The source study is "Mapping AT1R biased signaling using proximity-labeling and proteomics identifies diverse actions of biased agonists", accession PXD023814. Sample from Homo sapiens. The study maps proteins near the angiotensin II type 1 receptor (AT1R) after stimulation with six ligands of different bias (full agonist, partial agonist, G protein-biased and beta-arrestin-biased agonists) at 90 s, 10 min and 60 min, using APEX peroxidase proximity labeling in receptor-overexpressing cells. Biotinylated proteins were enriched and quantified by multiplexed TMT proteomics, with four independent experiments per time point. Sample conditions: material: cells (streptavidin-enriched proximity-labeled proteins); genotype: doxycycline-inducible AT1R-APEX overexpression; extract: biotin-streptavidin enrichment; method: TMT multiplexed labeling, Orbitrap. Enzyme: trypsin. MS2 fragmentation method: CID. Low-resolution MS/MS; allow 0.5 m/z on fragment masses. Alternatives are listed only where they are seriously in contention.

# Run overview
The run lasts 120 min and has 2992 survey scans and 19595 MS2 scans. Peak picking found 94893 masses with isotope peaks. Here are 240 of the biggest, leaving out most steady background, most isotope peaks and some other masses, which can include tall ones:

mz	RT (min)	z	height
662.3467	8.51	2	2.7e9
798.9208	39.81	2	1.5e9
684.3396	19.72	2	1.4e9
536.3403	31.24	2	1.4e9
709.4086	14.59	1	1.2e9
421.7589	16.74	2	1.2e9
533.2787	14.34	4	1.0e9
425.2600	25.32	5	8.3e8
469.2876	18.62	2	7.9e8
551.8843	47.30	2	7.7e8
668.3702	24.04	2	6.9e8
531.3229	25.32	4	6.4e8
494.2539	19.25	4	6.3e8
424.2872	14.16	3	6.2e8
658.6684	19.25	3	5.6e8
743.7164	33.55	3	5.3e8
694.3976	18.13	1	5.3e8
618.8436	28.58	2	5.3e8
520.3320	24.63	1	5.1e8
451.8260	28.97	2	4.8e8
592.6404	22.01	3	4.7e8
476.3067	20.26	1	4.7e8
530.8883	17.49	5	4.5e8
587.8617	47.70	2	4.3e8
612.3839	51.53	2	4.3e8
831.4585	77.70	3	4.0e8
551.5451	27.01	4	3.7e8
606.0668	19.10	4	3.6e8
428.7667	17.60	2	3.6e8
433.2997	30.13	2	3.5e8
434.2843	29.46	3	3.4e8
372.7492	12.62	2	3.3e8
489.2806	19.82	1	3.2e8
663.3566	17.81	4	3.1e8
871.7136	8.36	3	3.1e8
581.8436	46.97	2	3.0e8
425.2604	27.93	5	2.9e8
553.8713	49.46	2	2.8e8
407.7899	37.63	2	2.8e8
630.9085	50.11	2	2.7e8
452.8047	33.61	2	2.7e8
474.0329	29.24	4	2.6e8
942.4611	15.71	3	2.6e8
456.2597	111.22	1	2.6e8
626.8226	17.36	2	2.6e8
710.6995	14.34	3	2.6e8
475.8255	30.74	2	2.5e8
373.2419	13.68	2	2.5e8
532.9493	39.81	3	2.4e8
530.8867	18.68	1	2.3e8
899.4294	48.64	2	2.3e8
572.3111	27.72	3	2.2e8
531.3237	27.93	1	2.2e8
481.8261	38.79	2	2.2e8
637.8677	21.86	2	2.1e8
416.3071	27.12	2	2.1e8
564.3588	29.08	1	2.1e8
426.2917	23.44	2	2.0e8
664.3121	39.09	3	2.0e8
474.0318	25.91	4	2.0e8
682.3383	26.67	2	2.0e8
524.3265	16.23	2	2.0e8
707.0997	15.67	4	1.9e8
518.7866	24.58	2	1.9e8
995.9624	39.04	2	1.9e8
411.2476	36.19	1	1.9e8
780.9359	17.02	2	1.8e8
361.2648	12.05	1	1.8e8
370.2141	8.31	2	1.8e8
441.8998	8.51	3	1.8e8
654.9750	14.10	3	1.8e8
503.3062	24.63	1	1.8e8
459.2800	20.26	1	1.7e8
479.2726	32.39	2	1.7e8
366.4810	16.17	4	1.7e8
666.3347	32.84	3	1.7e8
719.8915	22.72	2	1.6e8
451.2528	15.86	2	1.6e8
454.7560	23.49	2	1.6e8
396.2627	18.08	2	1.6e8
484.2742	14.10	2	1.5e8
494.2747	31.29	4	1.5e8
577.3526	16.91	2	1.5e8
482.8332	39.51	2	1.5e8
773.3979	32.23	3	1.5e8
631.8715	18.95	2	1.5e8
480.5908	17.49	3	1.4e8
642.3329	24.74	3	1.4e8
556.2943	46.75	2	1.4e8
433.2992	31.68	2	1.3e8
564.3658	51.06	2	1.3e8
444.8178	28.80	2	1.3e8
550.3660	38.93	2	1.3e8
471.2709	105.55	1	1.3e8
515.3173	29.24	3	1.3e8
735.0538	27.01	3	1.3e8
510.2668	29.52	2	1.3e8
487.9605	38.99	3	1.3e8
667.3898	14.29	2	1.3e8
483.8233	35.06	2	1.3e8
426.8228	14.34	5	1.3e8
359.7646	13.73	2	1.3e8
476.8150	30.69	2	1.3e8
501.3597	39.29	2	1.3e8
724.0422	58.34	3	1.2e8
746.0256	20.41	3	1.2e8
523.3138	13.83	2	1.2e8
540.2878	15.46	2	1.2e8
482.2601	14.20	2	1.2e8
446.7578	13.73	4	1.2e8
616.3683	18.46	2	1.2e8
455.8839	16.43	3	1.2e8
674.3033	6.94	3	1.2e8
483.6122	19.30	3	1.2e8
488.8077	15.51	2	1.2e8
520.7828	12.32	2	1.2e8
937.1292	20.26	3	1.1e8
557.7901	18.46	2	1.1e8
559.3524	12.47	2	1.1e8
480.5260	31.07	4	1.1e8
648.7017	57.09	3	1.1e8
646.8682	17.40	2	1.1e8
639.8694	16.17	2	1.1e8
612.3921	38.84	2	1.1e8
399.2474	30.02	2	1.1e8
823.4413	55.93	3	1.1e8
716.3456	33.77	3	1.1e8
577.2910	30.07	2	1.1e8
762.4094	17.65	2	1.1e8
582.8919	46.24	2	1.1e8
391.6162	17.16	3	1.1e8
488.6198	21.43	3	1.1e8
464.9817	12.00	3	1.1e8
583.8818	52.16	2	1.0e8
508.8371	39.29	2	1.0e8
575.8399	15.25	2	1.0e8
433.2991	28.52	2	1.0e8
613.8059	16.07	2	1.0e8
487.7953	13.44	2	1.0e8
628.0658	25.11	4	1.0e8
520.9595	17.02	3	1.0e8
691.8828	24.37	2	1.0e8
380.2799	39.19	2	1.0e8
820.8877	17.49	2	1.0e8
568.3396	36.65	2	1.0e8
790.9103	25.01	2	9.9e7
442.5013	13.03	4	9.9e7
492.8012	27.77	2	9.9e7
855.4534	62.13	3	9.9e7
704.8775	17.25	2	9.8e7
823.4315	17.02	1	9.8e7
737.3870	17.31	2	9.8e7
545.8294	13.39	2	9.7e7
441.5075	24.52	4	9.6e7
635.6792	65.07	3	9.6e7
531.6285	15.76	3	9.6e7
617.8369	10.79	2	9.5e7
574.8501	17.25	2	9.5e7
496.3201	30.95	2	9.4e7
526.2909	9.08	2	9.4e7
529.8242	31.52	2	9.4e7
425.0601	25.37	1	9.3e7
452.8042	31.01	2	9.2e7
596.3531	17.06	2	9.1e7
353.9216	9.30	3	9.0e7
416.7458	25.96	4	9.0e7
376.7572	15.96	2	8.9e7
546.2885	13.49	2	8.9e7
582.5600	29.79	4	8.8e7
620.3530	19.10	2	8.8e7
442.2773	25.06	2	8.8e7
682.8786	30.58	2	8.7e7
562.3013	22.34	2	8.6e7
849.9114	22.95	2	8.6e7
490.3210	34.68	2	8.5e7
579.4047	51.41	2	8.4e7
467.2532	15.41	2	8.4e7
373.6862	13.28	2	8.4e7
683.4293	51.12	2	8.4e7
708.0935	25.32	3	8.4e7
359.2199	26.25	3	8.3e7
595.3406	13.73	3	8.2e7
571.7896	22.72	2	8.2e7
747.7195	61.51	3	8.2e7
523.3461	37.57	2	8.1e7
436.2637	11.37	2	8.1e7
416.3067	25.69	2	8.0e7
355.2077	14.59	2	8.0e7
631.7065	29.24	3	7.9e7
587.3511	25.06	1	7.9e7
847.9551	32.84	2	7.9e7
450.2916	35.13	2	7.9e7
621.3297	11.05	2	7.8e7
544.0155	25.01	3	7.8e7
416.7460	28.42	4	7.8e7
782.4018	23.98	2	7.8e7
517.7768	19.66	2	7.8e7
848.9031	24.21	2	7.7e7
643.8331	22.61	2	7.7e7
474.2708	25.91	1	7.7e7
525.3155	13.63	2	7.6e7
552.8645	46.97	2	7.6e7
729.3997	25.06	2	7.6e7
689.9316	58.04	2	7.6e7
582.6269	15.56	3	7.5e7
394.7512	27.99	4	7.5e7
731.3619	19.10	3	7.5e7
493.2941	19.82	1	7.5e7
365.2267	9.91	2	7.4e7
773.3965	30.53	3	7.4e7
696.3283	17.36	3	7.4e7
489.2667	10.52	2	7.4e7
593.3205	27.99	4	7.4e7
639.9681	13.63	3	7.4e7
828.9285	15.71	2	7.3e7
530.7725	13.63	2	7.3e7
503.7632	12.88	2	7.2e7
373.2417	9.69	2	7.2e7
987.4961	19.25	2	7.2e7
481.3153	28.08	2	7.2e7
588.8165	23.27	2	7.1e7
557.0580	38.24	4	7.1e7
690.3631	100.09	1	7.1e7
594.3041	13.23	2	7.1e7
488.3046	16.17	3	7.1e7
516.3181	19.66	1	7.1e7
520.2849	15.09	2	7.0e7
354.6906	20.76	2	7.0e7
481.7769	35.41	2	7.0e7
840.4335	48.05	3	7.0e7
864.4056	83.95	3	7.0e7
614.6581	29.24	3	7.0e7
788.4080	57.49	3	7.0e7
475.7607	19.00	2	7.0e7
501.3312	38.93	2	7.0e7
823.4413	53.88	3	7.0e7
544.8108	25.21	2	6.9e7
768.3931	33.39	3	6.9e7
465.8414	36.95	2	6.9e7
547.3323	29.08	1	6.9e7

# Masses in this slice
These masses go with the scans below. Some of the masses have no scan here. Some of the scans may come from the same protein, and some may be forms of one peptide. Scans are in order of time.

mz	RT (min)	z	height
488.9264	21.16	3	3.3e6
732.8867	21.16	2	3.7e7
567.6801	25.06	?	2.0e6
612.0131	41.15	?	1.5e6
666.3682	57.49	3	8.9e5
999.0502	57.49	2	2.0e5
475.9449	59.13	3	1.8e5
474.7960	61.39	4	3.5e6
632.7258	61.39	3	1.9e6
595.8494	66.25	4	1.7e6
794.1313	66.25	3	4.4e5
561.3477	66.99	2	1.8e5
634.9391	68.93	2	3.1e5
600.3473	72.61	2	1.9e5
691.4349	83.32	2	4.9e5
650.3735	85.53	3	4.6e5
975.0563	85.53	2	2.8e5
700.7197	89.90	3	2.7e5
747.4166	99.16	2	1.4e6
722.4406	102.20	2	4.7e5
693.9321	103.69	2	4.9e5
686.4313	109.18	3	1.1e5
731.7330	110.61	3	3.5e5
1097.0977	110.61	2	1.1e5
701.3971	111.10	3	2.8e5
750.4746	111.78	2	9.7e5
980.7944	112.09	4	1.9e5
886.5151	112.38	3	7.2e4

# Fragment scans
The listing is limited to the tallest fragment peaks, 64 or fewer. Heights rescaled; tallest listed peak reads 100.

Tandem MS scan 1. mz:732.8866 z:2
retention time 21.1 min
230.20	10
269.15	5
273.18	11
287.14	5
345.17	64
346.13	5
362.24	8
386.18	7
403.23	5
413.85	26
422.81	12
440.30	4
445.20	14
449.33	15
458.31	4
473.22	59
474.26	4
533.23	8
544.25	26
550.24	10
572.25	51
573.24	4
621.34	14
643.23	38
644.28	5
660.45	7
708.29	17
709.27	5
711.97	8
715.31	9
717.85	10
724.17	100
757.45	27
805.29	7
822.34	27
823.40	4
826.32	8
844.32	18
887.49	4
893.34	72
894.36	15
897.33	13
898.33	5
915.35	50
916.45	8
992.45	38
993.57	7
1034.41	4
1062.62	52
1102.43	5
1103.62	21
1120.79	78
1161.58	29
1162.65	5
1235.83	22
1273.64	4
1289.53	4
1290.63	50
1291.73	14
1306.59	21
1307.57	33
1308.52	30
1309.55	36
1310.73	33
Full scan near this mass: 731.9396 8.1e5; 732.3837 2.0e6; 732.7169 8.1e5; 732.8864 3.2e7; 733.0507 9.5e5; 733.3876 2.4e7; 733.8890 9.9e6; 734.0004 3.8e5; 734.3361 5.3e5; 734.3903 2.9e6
Matched peaks:
ion	m/z
y(3) +VER	403.23
y(4) +F	550.24
y(5) +A	621.34
y(6) +S	708.29
y(7) +N	822.34
y(8) +A	893.34
y(9) +V	992.45
b(1) +(tmt)-D	345.17
b(2) +Q	473.22
b(3) +V	572.25
b(4) +A	643.23
b(5) +N	757.45
b(6) +S	844.32
b(7) +A	915.35
b(8) +F	1062.62
b(9) +V	1161.58
b(10) +E	1290.63
y(2)-NH3	287.14
y(3)-NH3	386.18
y(4)-NH3	533.23
y(7)-NH3	805.29
y(10)-H2O	1102.43
b(6)-H2O	826.32
b(7)-H2O	897.33
b(10)-NH3	1273.64
a(2)	445.20
a(3)	544.25
a(7)	887.49
a(8)	1034.41
parent-H2O²⁺	724.17
b(2) M+1	474.26
b(3) M+1	573.24
b(4) M+1	644.28
y(6) M+1	709.27
y(7) M+1	823.40
y(8) M+1	894.36
b(7) M+1	916.45
y(9) M+1	993.57
b(9) M+1	1162.65
b(10) M+1	1291.73
Putative IDs:
1. (tmt)-DQVANSAFVER [99%]

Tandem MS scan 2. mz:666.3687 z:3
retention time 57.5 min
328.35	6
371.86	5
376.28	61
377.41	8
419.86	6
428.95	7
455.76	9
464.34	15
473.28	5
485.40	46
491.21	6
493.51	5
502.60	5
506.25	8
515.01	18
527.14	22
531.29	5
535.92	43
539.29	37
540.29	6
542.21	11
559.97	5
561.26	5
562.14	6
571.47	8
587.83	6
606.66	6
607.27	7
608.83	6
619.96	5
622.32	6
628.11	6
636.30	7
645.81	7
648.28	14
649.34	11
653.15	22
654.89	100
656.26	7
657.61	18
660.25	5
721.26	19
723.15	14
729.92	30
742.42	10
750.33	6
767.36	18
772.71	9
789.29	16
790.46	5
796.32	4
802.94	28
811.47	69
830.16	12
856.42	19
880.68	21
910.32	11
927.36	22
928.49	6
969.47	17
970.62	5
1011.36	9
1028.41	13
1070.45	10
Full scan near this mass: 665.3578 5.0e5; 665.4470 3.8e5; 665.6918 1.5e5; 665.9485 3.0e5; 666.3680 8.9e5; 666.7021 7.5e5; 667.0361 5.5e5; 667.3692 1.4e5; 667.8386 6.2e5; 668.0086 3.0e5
Matched peaks:
ion	m/z
y(1) +K(tmt)	376.28
y(2) +Y	539.29
y(4) +NN	767.36
y(5) +C(cam)	927.36
y(5)²⁺	464.34
y(6) +T	1028.41
b(4)	542.21
b(6) +LS	742.42
b(7) +N	856.42
b(8) +L	969.47
b(8)²⁺	485.40
b(9) +T	1070.45
b(9)²⁺	535.92
b(12)²⁺ +C(cam)NN	729.92
b(13)²⁺ +Y	811.47
y(3)-NH3	636.30
y(4)-NH3	750.33
y(5)-NH3	910.32
y(6)-NH3	1011.36
y(1) M+1	377.41
y(2) M+1	540.29
y(5) M+1	928.49
b(8) M+1	970.62
Putative IDs:
1. (tmt)-AAGILSNLTC(cam)NNYK(tmt) [99%]

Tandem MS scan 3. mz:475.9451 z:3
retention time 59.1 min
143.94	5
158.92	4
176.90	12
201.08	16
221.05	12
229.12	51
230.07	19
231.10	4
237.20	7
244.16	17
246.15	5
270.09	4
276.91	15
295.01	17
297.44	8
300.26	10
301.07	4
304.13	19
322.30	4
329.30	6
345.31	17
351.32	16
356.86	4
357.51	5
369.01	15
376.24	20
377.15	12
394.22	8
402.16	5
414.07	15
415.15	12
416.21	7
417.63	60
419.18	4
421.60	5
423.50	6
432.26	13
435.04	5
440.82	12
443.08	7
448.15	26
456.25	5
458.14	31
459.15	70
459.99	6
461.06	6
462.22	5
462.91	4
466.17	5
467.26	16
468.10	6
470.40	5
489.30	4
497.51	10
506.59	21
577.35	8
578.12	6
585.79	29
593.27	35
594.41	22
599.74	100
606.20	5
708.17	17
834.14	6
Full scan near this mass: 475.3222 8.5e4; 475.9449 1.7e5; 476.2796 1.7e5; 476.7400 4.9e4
Matched peaks:
ion	m/z
y(2) +PL	229.12
y(6)²⁺	369.01
y(7)²⁺ +P	417.63
b(2) +(tmt)-LL	456.25
b(3) +H	593.27
b(5)²⁺ +PP	394.22
b(7)²⁺ +SH	506.59
b(8)²⁺ +W	599.74
b(7)-H2O²⁺	497.51
immonium W	158.92
Putative IDs:
1. (tmt)-LLHPPSHWPL [95%]

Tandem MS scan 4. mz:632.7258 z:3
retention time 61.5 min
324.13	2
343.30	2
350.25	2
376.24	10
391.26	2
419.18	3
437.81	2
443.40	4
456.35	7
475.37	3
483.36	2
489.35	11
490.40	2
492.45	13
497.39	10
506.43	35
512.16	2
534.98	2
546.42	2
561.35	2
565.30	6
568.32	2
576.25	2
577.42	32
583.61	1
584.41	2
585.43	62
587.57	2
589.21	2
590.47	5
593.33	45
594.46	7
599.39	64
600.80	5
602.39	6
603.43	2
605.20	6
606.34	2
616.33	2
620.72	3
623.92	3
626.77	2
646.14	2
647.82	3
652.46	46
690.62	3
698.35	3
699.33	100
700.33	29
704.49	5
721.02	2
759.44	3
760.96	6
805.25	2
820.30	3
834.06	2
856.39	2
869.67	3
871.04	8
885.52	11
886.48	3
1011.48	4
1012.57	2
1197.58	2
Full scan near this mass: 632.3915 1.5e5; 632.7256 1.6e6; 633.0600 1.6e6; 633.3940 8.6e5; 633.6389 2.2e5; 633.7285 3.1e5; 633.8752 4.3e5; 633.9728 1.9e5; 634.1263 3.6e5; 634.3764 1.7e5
Against scan 3, the neutral mass is about 470.34 Da heavier. The peaks in common include scan 3's b(2), b(3), b(7)²⁺ and b(8)²⁺. Shifted by that mass, divided by the ion's charge: that scan's y(2) to 699.33 (y(4) here), y(7)²⁺ to 652.46 (y(9)²⁺ here).
Matched peaks:
ion	m/z
y(1) +K(tmt)	376.24
y(2) +I	489.35
y(3) +L	602.39
y(4) +P	699.33
y(4)²⁺	350.25
y(5) +W	885.52
y(5)²⁺	443.40
y(9)²⁺	652.46
b(1) +(tmt)-L	343.30
b(2) +L	456.35
b(3) +H	593.33
b(7)	1011.48
b(7)²⁺	506.43
b(8) +W	1197.58
b(8)²⁺	599.39
b(9)²⁺ +P	647.82
b(10)²⁺ +L	704.49
b(11)²⁺ +I	760.96
y(7)-H2O²⁺	546.42
b(7)-H2O²⁺	497.39
a(3)	565.30
a(5)	759.44
y(2) M+1	490.40
b(3) M+1	594.46
y(3) M+1	603.43
y(4) M+1	700.33
y(5) M+1	886.48
b(7) M+1	1012.57
Putative IDs:
1. (tmt)-LLHPPSHWPLIK(tmt) [99%]

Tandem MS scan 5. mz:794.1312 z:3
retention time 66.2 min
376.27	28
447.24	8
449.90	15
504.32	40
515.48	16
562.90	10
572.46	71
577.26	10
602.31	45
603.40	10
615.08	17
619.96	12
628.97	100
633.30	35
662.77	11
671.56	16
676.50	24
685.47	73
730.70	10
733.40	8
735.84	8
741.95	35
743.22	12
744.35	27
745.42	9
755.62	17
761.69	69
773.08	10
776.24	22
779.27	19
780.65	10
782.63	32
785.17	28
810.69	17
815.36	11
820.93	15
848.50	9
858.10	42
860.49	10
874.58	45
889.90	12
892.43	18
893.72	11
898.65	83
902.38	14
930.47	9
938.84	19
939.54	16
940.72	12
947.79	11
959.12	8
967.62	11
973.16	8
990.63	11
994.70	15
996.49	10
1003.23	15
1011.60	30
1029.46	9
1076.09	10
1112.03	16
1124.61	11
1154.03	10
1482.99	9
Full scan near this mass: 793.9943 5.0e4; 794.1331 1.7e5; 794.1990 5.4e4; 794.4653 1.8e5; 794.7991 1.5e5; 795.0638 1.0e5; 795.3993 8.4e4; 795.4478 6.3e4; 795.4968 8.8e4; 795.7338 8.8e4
Matched peaks:
ion	m/z
y(1) +K(tmt)	376.27
y(2) +A	447.24
y(3) +G	504.32
y(4) +E	633.30
y(5) +Q	761.69
y(6) +H	898.65
y(6)²⁺	449.90
y(7) +L	1011.60
y(8) +L	1124.61
y(8)²⁺	562.90
y(14)²⁺	902.38
y(14)³⁺	602.31
b(3) +(tmt)-YAI	577.26
b(5) +TT	779.27
b(6) +L	892.43
b(7) +H	1029.46
b(7)²⁺	515.48
b(8)²⁺ +N	572.46
b(9)²⁺ +L	628.97
b(10)²⁺ +L	685.47
b(11) +L	1482.99
b(11)²⁺	741.95
b(12)²⁺ +H	810.69
b(13)²⁺ +Q	874.58
b(15)²⁺ +EG	967.62
b(16)²⁺ +A	1003.23
y(10)²⁺ or b(10)-H2O²⁺	676.50
Putative IDs:
1. (tmt)-YAITTLHNLLLHQEGAK(tmt) [99%]

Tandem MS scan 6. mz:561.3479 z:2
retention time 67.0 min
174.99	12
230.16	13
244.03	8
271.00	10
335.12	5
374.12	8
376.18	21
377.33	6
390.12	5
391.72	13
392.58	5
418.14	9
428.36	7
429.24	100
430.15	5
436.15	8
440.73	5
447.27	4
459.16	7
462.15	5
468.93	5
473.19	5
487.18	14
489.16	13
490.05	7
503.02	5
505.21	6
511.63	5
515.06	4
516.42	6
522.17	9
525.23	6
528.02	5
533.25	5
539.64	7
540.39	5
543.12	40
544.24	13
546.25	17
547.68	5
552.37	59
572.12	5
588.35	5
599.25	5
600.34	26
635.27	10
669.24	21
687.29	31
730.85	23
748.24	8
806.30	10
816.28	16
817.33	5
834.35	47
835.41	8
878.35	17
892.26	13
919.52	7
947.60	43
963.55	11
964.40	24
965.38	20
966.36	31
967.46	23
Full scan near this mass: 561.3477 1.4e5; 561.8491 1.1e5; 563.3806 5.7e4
Matched peaks:
ion	m/z
y(1) +R	174.99
y(4) +SFL	522.17
y(5) +L	635.27
y(7) +SI	835.41
b(2) +(tmt)-GS	374.12
b(3) +I	487.18
b(4) +L	600.34
b(5) +S	687.29
b(6) +F	834.35
b(7) +L	947.60
y(2)-NH3	271.00
y(4)-NH3	505.21
b(5)-H2O	669.24
b(6)-H2O	816.28
a(3)	459.16
a(7)	919.52
y(3)-NH3 or y(7)²⁺	418.14
parent-H2O²⁺	552.37
Putative IDs:
1. (tmt)-GSILSFLR [99%]

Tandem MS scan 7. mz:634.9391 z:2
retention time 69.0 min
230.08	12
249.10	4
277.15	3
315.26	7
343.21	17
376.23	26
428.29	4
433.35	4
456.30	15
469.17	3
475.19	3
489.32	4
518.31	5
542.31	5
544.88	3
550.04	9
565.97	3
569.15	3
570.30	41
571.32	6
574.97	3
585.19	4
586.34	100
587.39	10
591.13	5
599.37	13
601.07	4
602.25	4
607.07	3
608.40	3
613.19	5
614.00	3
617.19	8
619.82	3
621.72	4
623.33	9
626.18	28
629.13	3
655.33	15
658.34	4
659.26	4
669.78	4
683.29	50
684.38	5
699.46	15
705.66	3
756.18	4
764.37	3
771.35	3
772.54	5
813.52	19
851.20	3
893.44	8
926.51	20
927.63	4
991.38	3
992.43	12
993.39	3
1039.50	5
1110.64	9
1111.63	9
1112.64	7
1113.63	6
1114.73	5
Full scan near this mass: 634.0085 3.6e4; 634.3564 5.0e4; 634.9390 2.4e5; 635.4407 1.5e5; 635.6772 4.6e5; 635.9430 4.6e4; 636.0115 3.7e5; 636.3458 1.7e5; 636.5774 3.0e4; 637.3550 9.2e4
Matched peaks:
ion	m/z
y(1) +K(tmt)	376.23
y(2) +I	489.32
y(3) +P	586.34
y(4) +I	699.46
y(5) +N	813.52
y(6) +L	926.51
b(1) +(tmt)-L	343.21
b(2) +L	456.30
b(3) +N	570.30
b(4) +I	683.29
b(6) +PI	893.44
a(1)	315.26
a(2)	428.29
a(3)	542.31
parent-H2O²⁺	626.18
b(3) M+1	571.32
y(3) M+1	587.39
b(4) M+1	684.38
y(6) M+1	927.63
Putative IDs:
1. (tmt)-LLNIPIK(tmt) [99%]

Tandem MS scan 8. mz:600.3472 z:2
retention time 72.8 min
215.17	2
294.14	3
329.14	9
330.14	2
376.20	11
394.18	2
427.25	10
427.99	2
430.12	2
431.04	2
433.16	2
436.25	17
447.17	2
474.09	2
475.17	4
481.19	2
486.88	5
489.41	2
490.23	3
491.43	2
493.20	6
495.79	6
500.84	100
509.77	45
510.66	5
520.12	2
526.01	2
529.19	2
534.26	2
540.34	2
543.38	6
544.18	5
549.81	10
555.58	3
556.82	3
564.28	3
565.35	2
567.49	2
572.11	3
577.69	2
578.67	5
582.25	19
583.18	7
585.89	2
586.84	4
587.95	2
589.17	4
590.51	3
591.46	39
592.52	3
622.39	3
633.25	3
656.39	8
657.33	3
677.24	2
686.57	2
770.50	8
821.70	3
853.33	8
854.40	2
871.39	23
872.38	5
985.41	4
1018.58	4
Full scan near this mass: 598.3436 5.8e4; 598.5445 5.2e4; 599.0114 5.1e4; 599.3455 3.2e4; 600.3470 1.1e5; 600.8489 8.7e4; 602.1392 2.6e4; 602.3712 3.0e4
Matched peaks:
ion	m/z
y(2) +FY	329.14
y(3) +T	430.12
b(3) +(tmt)-SLI	543.38
b(4) +I	656.39
b(5) +N	770.50
b(6) +T	871.39
b(7) +F	1018.58
parent-H2O²⁺	591.46
b(6) M+1	872.38
Putative IDs:
1. (tmt)-SLIINTFY [99%]

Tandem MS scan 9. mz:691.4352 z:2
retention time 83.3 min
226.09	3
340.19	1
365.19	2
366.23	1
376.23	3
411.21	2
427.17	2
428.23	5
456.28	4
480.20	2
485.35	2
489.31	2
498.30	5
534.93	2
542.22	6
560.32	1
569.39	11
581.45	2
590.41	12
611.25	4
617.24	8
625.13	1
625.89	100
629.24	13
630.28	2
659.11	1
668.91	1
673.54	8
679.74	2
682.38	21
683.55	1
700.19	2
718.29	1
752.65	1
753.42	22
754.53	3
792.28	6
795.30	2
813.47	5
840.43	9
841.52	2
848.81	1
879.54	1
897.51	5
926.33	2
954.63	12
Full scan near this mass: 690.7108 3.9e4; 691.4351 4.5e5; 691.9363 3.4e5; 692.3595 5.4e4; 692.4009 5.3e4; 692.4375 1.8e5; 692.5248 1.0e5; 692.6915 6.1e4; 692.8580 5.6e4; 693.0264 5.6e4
Matched peaks:
ion	m/z
y(5)	485.35
y(6) +G	542.22
y(7) +S	629.24
y(9) +LA	813.47
b(2) +(tmt)-LI	456.28
b(3) +I	569.39
b(5) +LA	753.42
b(6) +S	840.43
b(7) +G	897.51
b(8) +G	954.63
y(4)-NH3	411.21
y(7)-H2O	611.25
y(7) M+1	630.28
b(5) M+1	754.53
b(6) M+1	841.52
Putative IDs:
1. (tmt)-LIILASGGPQAL [99%]

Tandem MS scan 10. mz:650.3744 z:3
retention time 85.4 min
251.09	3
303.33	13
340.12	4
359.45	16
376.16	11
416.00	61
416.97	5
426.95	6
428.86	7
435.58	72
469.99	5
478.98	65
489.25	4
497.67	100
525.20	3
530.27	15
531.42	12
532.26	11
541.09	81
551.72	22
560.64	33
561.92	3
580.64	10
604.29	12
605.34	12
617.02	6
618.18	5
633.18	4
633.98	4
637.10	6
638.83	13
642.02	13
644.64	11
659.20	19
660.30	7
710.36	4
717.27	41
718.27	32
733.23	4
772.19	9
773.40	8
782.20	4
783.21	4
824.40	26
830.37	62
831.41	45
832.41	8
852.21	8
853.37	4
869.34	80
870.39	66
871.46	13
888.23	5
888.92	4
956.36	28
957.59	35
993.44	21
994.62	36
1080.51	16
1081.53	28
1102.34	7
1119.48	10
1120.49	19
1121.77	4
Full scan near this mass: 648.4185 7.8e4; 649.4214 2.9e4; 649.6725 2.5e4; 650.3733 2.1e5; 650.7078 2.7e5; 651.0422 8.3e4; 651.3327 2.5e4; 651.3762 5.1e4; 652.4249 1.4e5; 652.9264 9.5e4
Matched peaks:
ion	m/z
y(3) +IQR	416.00
y(4) +N	530.27
y(5) +E	659.20
y(6) +I	772.19
y(7) +P	869.34
y(7)²⁺	435.58
y(8) +S	956.36
y(8)²⁺	478.98
y(9) +Y	1119.48
y(9)²⁺	560.64
b(3) +(tmt)-FVQ	604.29
b(4) +L	717.27
b(5) +L	830.37
b(6) +Y	993.44
b(7) +S	1080.51
b(7)²⁺	541.09
b(10)²⁺ +PIE	710.36
b(12)²⁺ +NI	824.40
y(3) M+1	416.97
y(5) M+1	660.30
Putative IDs:
1. (tmt)-FVQLLYSPIENIQR [99%]

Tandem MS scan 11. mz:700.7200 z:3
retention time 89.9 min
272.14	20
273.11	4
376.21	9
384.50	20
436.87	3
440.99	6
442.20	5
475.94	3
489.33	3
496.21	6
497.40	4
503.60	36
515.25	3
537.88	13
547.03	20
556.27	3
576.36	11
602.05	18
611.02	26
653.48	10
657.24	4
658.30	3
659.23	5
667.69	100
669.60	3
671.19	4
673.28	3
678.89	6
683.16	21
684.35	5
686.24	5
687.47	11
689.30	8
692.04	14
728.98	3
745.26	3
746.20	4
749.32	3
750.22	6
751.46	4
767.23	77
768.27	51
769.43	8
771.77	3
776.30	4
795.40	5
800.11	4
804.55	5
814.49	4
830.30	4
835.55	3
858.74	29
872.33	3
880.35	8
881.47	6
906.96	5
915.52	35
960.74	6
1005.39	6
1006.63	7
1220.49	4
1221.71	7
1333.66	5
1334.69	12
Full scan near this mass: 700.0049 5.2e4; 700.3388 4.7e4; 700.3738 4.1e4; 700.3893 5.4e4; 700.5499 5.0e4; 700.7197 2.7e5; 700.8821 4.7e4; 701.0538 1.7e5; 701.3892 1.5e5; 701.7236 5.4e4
Matched peaks:
ion	m/z
y(2) +PR	272.14
y(5) +NGL	556.27
y(7) +PN	767.23
y(7)²⁺	384.50
y(8) +I	880.35
b(2) +(tmt)-WV	515.25
b(4) +TE	745.26
b(6) +IF	1005.39
b(6)²⁺	503.60
b(7)²⁺ +S	547.03
b(8) +Q	1220.49
b(8)²⁺	611.02
b(9) +I	1333.66
b(9)²⁺	667.69
b(13)²⁺	858.74
y(7)-H2O	749.32
b(8)-H2O²⁺	602.05
Putative IDs:
1. (tmt)-WVTEIFSQIPNNGLPR [99%]

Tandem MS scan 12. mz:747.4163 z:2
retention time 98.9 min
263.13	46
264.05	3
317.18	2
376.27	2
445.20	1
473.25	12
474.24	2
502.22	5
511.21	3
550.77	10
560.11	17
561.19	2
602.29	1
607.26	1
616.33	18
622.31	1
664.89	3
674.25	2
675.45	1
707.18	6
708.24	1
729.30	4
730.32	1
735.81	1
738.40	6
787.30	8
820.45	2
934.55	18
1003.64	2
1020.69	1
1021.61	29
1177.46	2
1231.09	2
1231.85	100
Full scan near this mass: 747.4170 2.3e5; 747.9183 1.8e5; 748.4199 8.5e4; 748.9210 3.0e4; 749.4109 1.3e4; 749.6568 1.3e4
Matched peaks:
ion	m/z
y(2) +PF	263.13
y(3) +I	376.27
y(4) +P	473.25
y(5) +S	560.11
y(6) +F	707.18
y(10)	1177.46
b(3) +(tmt)-SPP	511.21
b(4) +Y	674.25
b(5) +I	787.30
b(6) +F	934.55
b(7) +S	1021.61
b(9) +PI	1231.85
b(7)-H2O	1003.64
parent-H2O²⁺	738.40
y(4) M+1	474.24
y(5) M+1	561.19
y(6) M+1	708.24
Putative IDs:
1. (tmt)-SPPYIFSPIPF [99%]

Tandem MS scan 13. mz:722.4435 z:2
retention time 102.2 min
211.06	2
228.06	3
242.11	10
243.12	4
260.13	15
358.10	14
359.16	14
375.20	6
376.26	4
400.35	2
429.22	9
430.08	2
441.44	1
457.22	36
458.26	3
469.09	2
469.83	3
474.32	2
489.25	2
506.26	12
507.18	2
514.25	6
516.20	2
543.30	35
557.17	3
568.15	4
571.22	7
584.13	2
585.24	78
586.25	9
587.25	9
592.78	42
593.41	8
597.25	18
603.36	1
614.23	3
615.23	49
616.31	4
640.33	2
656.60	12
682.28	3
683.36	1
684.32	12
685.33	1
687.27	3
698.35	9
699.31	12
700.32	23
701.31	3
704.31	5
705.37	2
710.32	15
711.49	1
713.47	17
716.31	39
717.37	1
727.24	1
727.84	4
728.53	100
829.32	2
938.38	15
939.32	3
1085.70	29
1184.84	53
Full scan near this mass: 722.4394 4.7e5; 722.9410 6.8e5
Matched peaks:
ion	m/z
y(2) +QL	260.13
y(4) +FV	506.26
y(6) +PL	716.31
b(2) +(tmt)-GL	400.35
b(3) +N	514.25
b(4) +T	615.23
b(5) +I	728.53
b(7) +PL	938.38
b(8) +F	1085.70
b(9) +V	1184.84
y(2)-H2O	242.11
y(6)-H2O	698.35
y(6)-NH3	699.31
b(4)-H2O	597.25
b(5)-H2O	710.32
parent-H2O²⁺	713.47
y(4) M+1	507.18
b(4) M+1	616.31
y(6) M+1	717.37
b(7) M+1	939.32
Putative IDs:
1. (tmt)-GLNTIPLFVQL [99%]

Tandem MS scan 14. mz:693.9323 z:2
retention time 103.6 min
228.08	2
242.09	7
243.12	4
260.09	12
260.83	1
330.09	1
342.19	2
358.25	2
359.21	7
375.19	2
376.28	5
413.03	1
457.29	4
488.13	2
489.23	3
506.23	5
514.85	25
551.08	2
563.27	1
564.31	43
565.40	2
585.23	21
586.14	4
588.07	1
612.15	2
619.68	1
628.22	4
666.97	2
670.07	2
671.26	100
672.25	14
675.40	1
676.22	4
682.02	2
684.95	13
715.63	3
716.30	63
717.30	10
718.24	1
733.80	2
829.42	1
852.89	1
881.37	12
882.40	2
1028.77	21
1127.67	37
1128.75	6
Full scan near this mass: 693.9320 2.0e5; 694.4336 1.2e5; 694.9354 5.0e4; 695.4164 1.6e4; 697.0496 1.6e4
Relative to scan 13, the neutral mass is about 57.02 Da lighter. Recurring here: scan 13's y(2), y(4) and y(6). Shifted by that mass: scan 13's b(3) to 457.29 (b(2) here), b(5) to 671.26 (b(4) here), b(7) to 881.37 (b(6) here), b(8) to 1028.77 (b(7) here), b(9) to 1127.67 (b(8) here).
Matched peaks:
ion	m/z
y(2) +QL	260.09
y(3) +V	359.21
y(4) +F	506.23
y(6) +PL	716.30
b(2) +(tmt)-LN	457.29
b(4) +TI	671.26
b(6) +PL	881.37
b(7) +F	1028.77
b(8) +V	1127.67
y(2)-H2O	242.09
y(4)-H2O	488.13
y(4)-NH3	489.23
parent-H2O²⁺	684.95
b(4) M+1	672.25
y(6) M+1	717.30
b(6) M+1	882.40
b(8) M+1	1128.75
Putative IDs:
1. (tmt)-LNTIPLFVQL [99%]

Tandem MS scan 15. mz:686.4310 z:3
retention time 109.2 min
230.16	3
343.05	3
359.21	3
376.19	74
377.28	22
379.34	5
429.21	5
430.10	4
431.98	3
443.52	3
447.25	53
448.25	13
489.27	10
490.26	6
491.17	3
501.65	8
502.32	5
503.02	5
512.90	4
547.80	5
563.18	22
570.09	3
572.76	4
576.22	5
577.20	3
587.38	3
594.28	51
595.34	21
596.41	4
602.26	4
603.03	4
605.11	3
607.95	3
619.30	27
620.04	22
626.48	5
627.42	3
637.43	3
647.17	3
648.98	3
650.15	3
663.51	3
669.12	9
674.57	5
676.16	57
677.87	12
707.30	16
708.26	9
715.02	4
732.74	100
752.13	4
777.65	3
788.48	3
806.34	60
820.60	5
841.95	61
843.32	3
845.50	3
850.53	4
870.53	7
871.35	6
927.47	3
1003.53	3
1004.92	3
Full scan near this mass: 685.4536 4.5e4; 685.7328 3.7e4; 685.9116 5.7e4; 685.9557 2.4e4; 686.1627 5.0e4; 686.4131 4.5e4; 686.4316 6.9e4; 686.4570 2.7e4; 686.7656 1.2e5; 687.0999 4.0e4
Matched peaks:
ion	m/z
y(1) +K(tmt)	376.19
y(2) +A	447.25
y(3) +F	594.28
y(4) +I	707.30
y(5) +L	820.60
y(9)²⁺	637.43
b(1) +(tmt)-L	343.05
b(8)²⁺	563.18
b(9)²⁺ +L	619.30
b(10)²⁺ +L	676.16
b(11)²⁺ +I	732.74
b(12)²⁺ +F	806.34
b(13)²⁺ +A	841.95
y(1)-NH3	359.21
b(4)-H2O	669.12
y(1) M+1	377.28
y(2) M+1	448.25
y(3) M+1	595.34
y(4) M+1	708.26
Putative IDs:
1. (tmt)-LTQDPIQVLLIFAK(tmt) [99%]

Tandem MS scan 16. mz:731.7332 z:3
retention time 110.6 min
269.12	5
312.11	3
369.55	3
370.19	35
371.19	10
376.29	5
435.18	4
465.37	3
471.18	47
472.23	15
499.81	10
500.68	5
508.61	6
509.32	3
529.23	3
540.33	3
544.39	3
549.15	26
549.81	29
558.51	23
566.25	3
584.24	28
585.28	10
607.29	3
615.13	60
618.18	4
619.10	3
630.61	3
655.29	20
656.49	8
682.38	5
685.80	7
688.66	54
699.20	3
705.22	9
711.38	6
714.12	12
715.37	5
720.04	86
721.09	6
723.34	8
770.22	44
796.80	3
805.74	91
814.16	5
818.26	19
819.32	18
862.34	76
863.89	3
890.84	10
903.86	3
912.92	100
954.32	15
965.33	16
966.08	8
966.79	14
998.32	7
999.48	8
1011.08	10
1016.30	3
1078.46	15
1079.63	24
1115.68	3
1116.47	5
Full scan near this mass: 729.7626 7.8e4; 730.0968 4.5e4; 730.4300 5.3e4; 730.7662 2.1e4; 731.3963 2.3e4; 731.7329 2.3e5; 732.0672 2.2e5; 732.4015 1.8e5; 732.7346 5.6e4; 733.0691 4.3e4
Matched peaks:
ion	m/z
y(2) +LH	269.12
y(3) +T	370.19
y(4) +T	471.18
y(5) +I	584.24
y(6) +A	655.29
y(7) +Y	818.26
y(8) +F	965.33
y(9) +L	1078.46
b(4)	618.18
b(8)	1016.30
b(9)²⁺ +V	558.51
b(10)²⁺ +L	615.13
b(11)²⁺ +F	688.66
b(12)²⁺ +Y	770.22
b(13)²⁺ +A	805.74
b(14)²⁺ +I	862.34
b(15)²⁺ +T	912.92
y(5)-H2O	566.25
b(9)-H2O²⁺	549.15
y(3) M+1	371.19
y(4) M+1	472.23
y(5) M+1	585.28
Putative IDs:
1. (tmt)-MLGSPVDSVLFYAITTLH [90%]

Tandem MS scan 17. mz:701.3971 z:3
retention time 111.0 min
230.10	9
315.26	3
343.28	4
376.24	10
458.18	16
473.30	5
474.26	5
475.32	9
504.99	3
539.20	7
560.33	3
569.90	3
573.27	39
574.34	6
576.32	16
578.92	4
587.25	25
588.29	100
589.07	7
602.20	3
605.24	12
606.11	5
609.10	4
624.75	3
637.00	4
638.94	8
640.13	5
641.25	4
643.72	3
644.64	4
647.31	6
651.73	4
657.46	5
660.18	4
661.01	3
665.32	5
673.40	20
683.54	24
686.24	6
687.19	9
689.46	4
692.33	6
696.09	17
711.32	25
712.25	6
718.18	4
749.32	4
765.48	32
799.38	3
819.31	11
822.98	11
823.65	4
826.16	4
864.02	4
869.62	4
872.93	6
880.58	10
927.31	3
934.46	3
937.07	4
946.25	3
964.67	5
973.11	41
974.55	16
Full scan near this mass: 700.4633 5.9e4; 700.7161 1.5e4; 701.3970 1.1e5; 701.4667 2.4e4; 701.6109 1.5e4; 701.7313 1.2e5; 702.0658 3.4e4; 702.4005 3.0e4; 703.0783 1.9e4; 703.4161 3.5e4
Matched peaks:
ion	m/z
y(1) +K(tmt)	376.24
y(2) +Y	539.20
y(4) +AT	711.32
y(8)²⁺	588.29
y(11)²⁺ +ILQ	765.48
y(12)²⁺ +D	822.98
y(13)²⁺ +D	880.58
b(1) +(tmt)-I	343.28
b(2) +D	458.18
b(3) +D	573.27
b(4) +I	686.24
b(5) +L	799.38
b(10)-H2O²⁺	687.19
a(1)	315.26
b(3) M+1	574.34
y(4) M+1	712.25
Putative IDs:
1. (tmt)-IDDILQTLLDATYK(tmt) with a sodium ion in place of a proton (+21.982 Da); the site is not settled [90%]

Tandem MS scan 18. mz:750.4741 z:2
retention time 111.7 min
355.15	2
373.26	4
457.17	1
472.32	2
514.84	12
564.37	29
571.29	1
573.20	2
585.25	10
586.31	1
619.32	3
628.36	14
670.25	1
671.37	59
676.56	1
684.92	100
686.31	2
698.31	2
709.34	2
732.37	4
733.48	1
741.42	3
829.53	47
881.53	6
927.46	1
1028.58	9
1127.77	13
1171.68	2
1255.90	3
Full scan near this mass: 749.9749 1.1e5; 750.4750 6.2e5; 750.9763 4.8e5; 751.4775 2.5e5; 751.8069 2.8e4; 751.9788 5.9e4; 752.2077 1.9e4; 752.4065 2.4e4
Relative to scan 14, the neutral mass is about 113.08 Da heavier. The peaks in common include scan 14's b(4), b(6), b(7) and b(8). Moved by the same mass: that scan's y(2) to 373.26 (y(3) here), y(3) to 472.32 (y(4) here), y(4) to 619.32 (y(5) here), y(6) to 829.53 (y(7) here).
Matched peaks:
ion	m/z
y(3) +QLL	373.26
y(4) +V	472.32
y(5) +F	619.32
y(6) +L	732.37
y(7) +P	829.53
b(4)	671.37
b(6) +PL	881.53
b(7) +F	1028.58
b(8) +V	1127.77
b(9) +Q	1255.90
parent-H2O²⁺	741.42
y(6) M+1	733.48
Putative IDs:
1. (tmt)-LNTIPLFVQLL [99%]

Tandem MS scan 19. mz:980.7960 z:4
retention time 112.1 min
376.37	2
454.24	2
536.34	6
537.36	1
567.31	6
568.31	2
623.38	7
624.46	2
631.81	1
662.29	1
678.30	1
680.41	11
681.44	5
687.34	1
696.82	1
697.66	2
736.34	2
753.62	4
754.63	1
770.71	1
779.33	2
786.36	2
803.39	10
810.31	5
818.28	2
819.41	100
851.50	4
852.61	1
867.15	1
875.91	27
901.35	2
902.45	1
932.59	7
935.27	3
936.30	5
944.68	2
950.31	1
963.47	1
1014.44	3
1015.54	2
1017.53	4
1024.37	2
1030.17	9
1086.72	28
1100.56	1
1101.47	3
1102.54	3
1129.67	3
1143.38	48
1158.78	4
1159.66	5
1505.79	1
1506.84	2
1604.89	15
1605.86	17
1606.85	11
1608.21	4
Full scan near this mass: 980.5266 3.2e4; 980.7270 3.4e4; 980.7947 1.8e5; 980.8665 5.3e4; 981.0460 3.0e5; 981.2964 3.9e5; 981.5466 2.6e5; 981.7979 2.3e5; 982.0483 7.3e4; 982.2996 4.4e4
Matched peaks:
ion	m/z
y(1) +K(tmt)	376.37
y(2) +C(cam)	536.34
y(3) +S	623.38
y(5) +DL	851.50
y(13)²⁺	819.41
y(14)²⁺ +I	875.91
y(17)²⁺ +GLI	1017.53
y(20)²⁺ +PSV	1158.78
b(4)	779.33
b(13)	1604.89
b(13)²⁺	803.39
b(16)²⁺ +PSV	944.68
y(6)-H2O	932.59
y(2) M+1	537.36
y(3) M+1	624.46
y(5) M+1	852.61
b(13) M+1	1605.86
Putative IDs:
1. (tmt)-WYVTGPGGVDMLVPSVGLIIPPPNPLAVDLSC(cam)K(tmt) [90%]

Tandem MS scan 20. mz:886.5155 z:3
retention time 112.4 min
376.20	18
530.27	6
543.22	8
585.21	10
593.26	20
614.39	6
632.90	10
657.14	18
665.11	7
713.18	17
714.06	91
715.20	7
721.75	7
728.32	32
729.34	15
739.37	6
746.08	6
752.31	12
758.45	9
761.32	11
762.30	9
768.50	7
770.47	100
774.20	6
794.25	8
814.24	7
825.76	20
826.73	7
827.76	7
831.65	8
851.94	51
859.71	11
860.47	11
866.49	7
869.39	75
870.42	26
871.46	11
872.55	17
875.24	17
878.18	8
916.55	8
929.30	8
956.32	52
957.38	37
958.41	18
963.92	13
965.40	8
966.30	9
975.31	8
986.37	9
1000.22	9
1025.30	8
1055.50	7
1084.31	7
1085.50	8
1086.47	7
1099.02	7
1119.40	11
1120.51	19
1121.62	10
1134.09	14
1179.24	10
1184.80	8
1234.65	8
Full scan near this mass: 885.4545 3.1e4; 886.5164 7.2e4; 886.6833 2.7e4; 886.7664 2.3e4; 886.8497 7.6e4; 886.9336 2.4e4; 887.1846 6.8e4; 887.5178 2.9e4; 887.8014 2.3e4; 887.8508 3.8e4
Relative to scan 10, the neutral mass is about 708.42 Da heavier. Recurring here: that scan's y(4), y(7), y(8) and y(9).
Matched peaks:
ion	m/z
y(4)	530.27
y(7) +PIE	869.39
y(8) +S	956.32
y(9) +Y	1119.40
y(16)²⁺	965.40
b(5)	728.32
b(8) +PLF	1085.50
b(9) +V	1184.80
b(10)²⁺ +Q	657.14
b(11)²⁺ +L	713.18
b(12)²⁺ +L	770.47
b(13)²⁺ +Y	851.94
b(16)²⁺ +SPI	1000.22
b(17)-H2O²⁺	1055.50
b(5) M+1	729.34
y(7) M+1	870.42
y(8) M+1	957.38
b(8) M+1	1086.47
Putative IDs:
1. (tmt)-GLNTIPLFVQLLYSPIENIQR [90%]

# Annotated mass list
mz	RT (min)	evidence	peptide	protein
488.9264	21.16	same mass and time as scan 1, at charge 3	(tmt)-DQVANSAFVER	HSP90AA1
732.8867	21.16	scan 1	(tmt)-DQVANSAFVER	HSP90AA1
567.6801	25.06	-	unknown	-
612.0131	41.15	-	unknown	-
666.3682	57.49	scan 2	(tmt)-AAGILSNLTC(cam)NNYK(tmt)	CTNNB1
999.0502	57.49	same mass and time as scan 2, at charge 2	(tmt)-AAGILSNLTC(cam)NNYK(tmt)	CTNNB1
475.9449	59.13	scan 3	(tmt)-LLHPPSHWPL	CTNNB1
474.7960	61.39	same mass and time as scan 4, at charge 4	(tmt)-LLHPPSHWPLIK(tmt)	CTNNB1
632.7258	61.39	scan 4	(tmt)-LLHPPSHWPLIK(tmt)	CTNNB1
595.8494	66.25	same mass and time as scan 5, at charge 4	(tmt)-YAITTLHNLLLHQEGAK(tmt)	CTNNB1
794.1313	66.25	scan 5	(tmt)-YAITTLHNLLLHQEGAK(tmt)	CTNNB1
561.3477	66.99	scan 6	(tmt)-GSILSFLR	NRDC
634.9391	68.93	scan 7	(tmt)-LLNIPIK(tmt)	DSP
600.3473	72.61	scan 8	(tmt)-SLIINTFY	HSP90AA1 (or a close relative)
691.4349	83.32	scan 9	(tmt)-LIILASGGPQAL	CTNNB1
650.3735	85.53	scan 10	(tmt)-FVQLLYSPIENIQR	CTNNB1
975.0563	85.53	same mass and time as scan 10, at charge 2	(tmt)-FVQLLYSPIENIQR	CTNNB1
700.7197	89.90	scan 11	(tmt)-WVTEIFSQIPNNGLPR	NRDC
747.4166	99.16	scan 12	(tmt)-SPPYIFSPIPF	CYP51A1
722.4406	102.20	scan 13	(tmt)-GLNTIPLFVQL	CTNNB1
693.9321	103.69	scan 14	(tmt)-LNTIPLFVQL	CTNNB1 (or a close relative)
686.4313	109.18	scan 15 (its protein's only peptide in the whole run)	(tmt)-LTQDPIQVLLIFAK(tmt)	PDE8B (rests on one peptide)
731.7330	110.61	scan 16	(tmt)-MLGSPVDSVLFYAITTLH	CTNNB1
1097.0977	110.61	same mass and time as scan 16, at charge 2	(tmt)-MLGSPVDSVLFYAITTLH	CTNNB1
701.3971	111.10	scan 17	(tmt)-IDDILQTLLDATYK(tmt), carrying a sodium ion in place of a proton (+21.982 Da) at an undetermined site	CYP51A1
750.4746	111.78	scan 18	(tmt)-LNTIPLFVQLL	CTNNB1 (or a close relative)
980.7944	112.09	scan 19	(tmt)-WYVTGPGGVDMLVPSVGLIIPPPNPLAVDLSC(cam)K(tmt)	DSP
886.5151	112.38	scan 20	(tmt)-GLNTIPLFVQLLYSPIENIQR	CTNNB1

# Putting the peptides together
- Scans 1 and 8: 2 peptides of Heat shock protein HSP 90-alpha (HSP90AA1, P07900). These scans cover residues 31-38 and 500-510 of its 732 residues. 1 of the peptides could also come from a close relative.
- Scans 2, 3, 4, 5, 9, 10, 13, 14, 16, 18 and 20: 11 peptides of Catenin beta-1 (CTNNB1, P35222). These scans cover residues 243-270, 313-324, 420-433, 497-508 and 592-612 of its 781 residues. 2 of the peptides could also come from a close relative.
- Scans 6 and 11: 2 peptides of Nardilysin (NRDC, O43847). These scans cover residues 395-410 and 471-478 of its 1151 residues.
- Scans 7 and 19: 2 peptides of Desmoplakin (DSP, P15924). These scans cover residues 493-525 and 975-981 of its 2871 residues.
- Scans 12 and 17: 2 peptides of Lanosterol 14-alpha demethylase (CYP51A1, Q16850). These scans cover residues 66-76 and 284-297 of its 509 residues.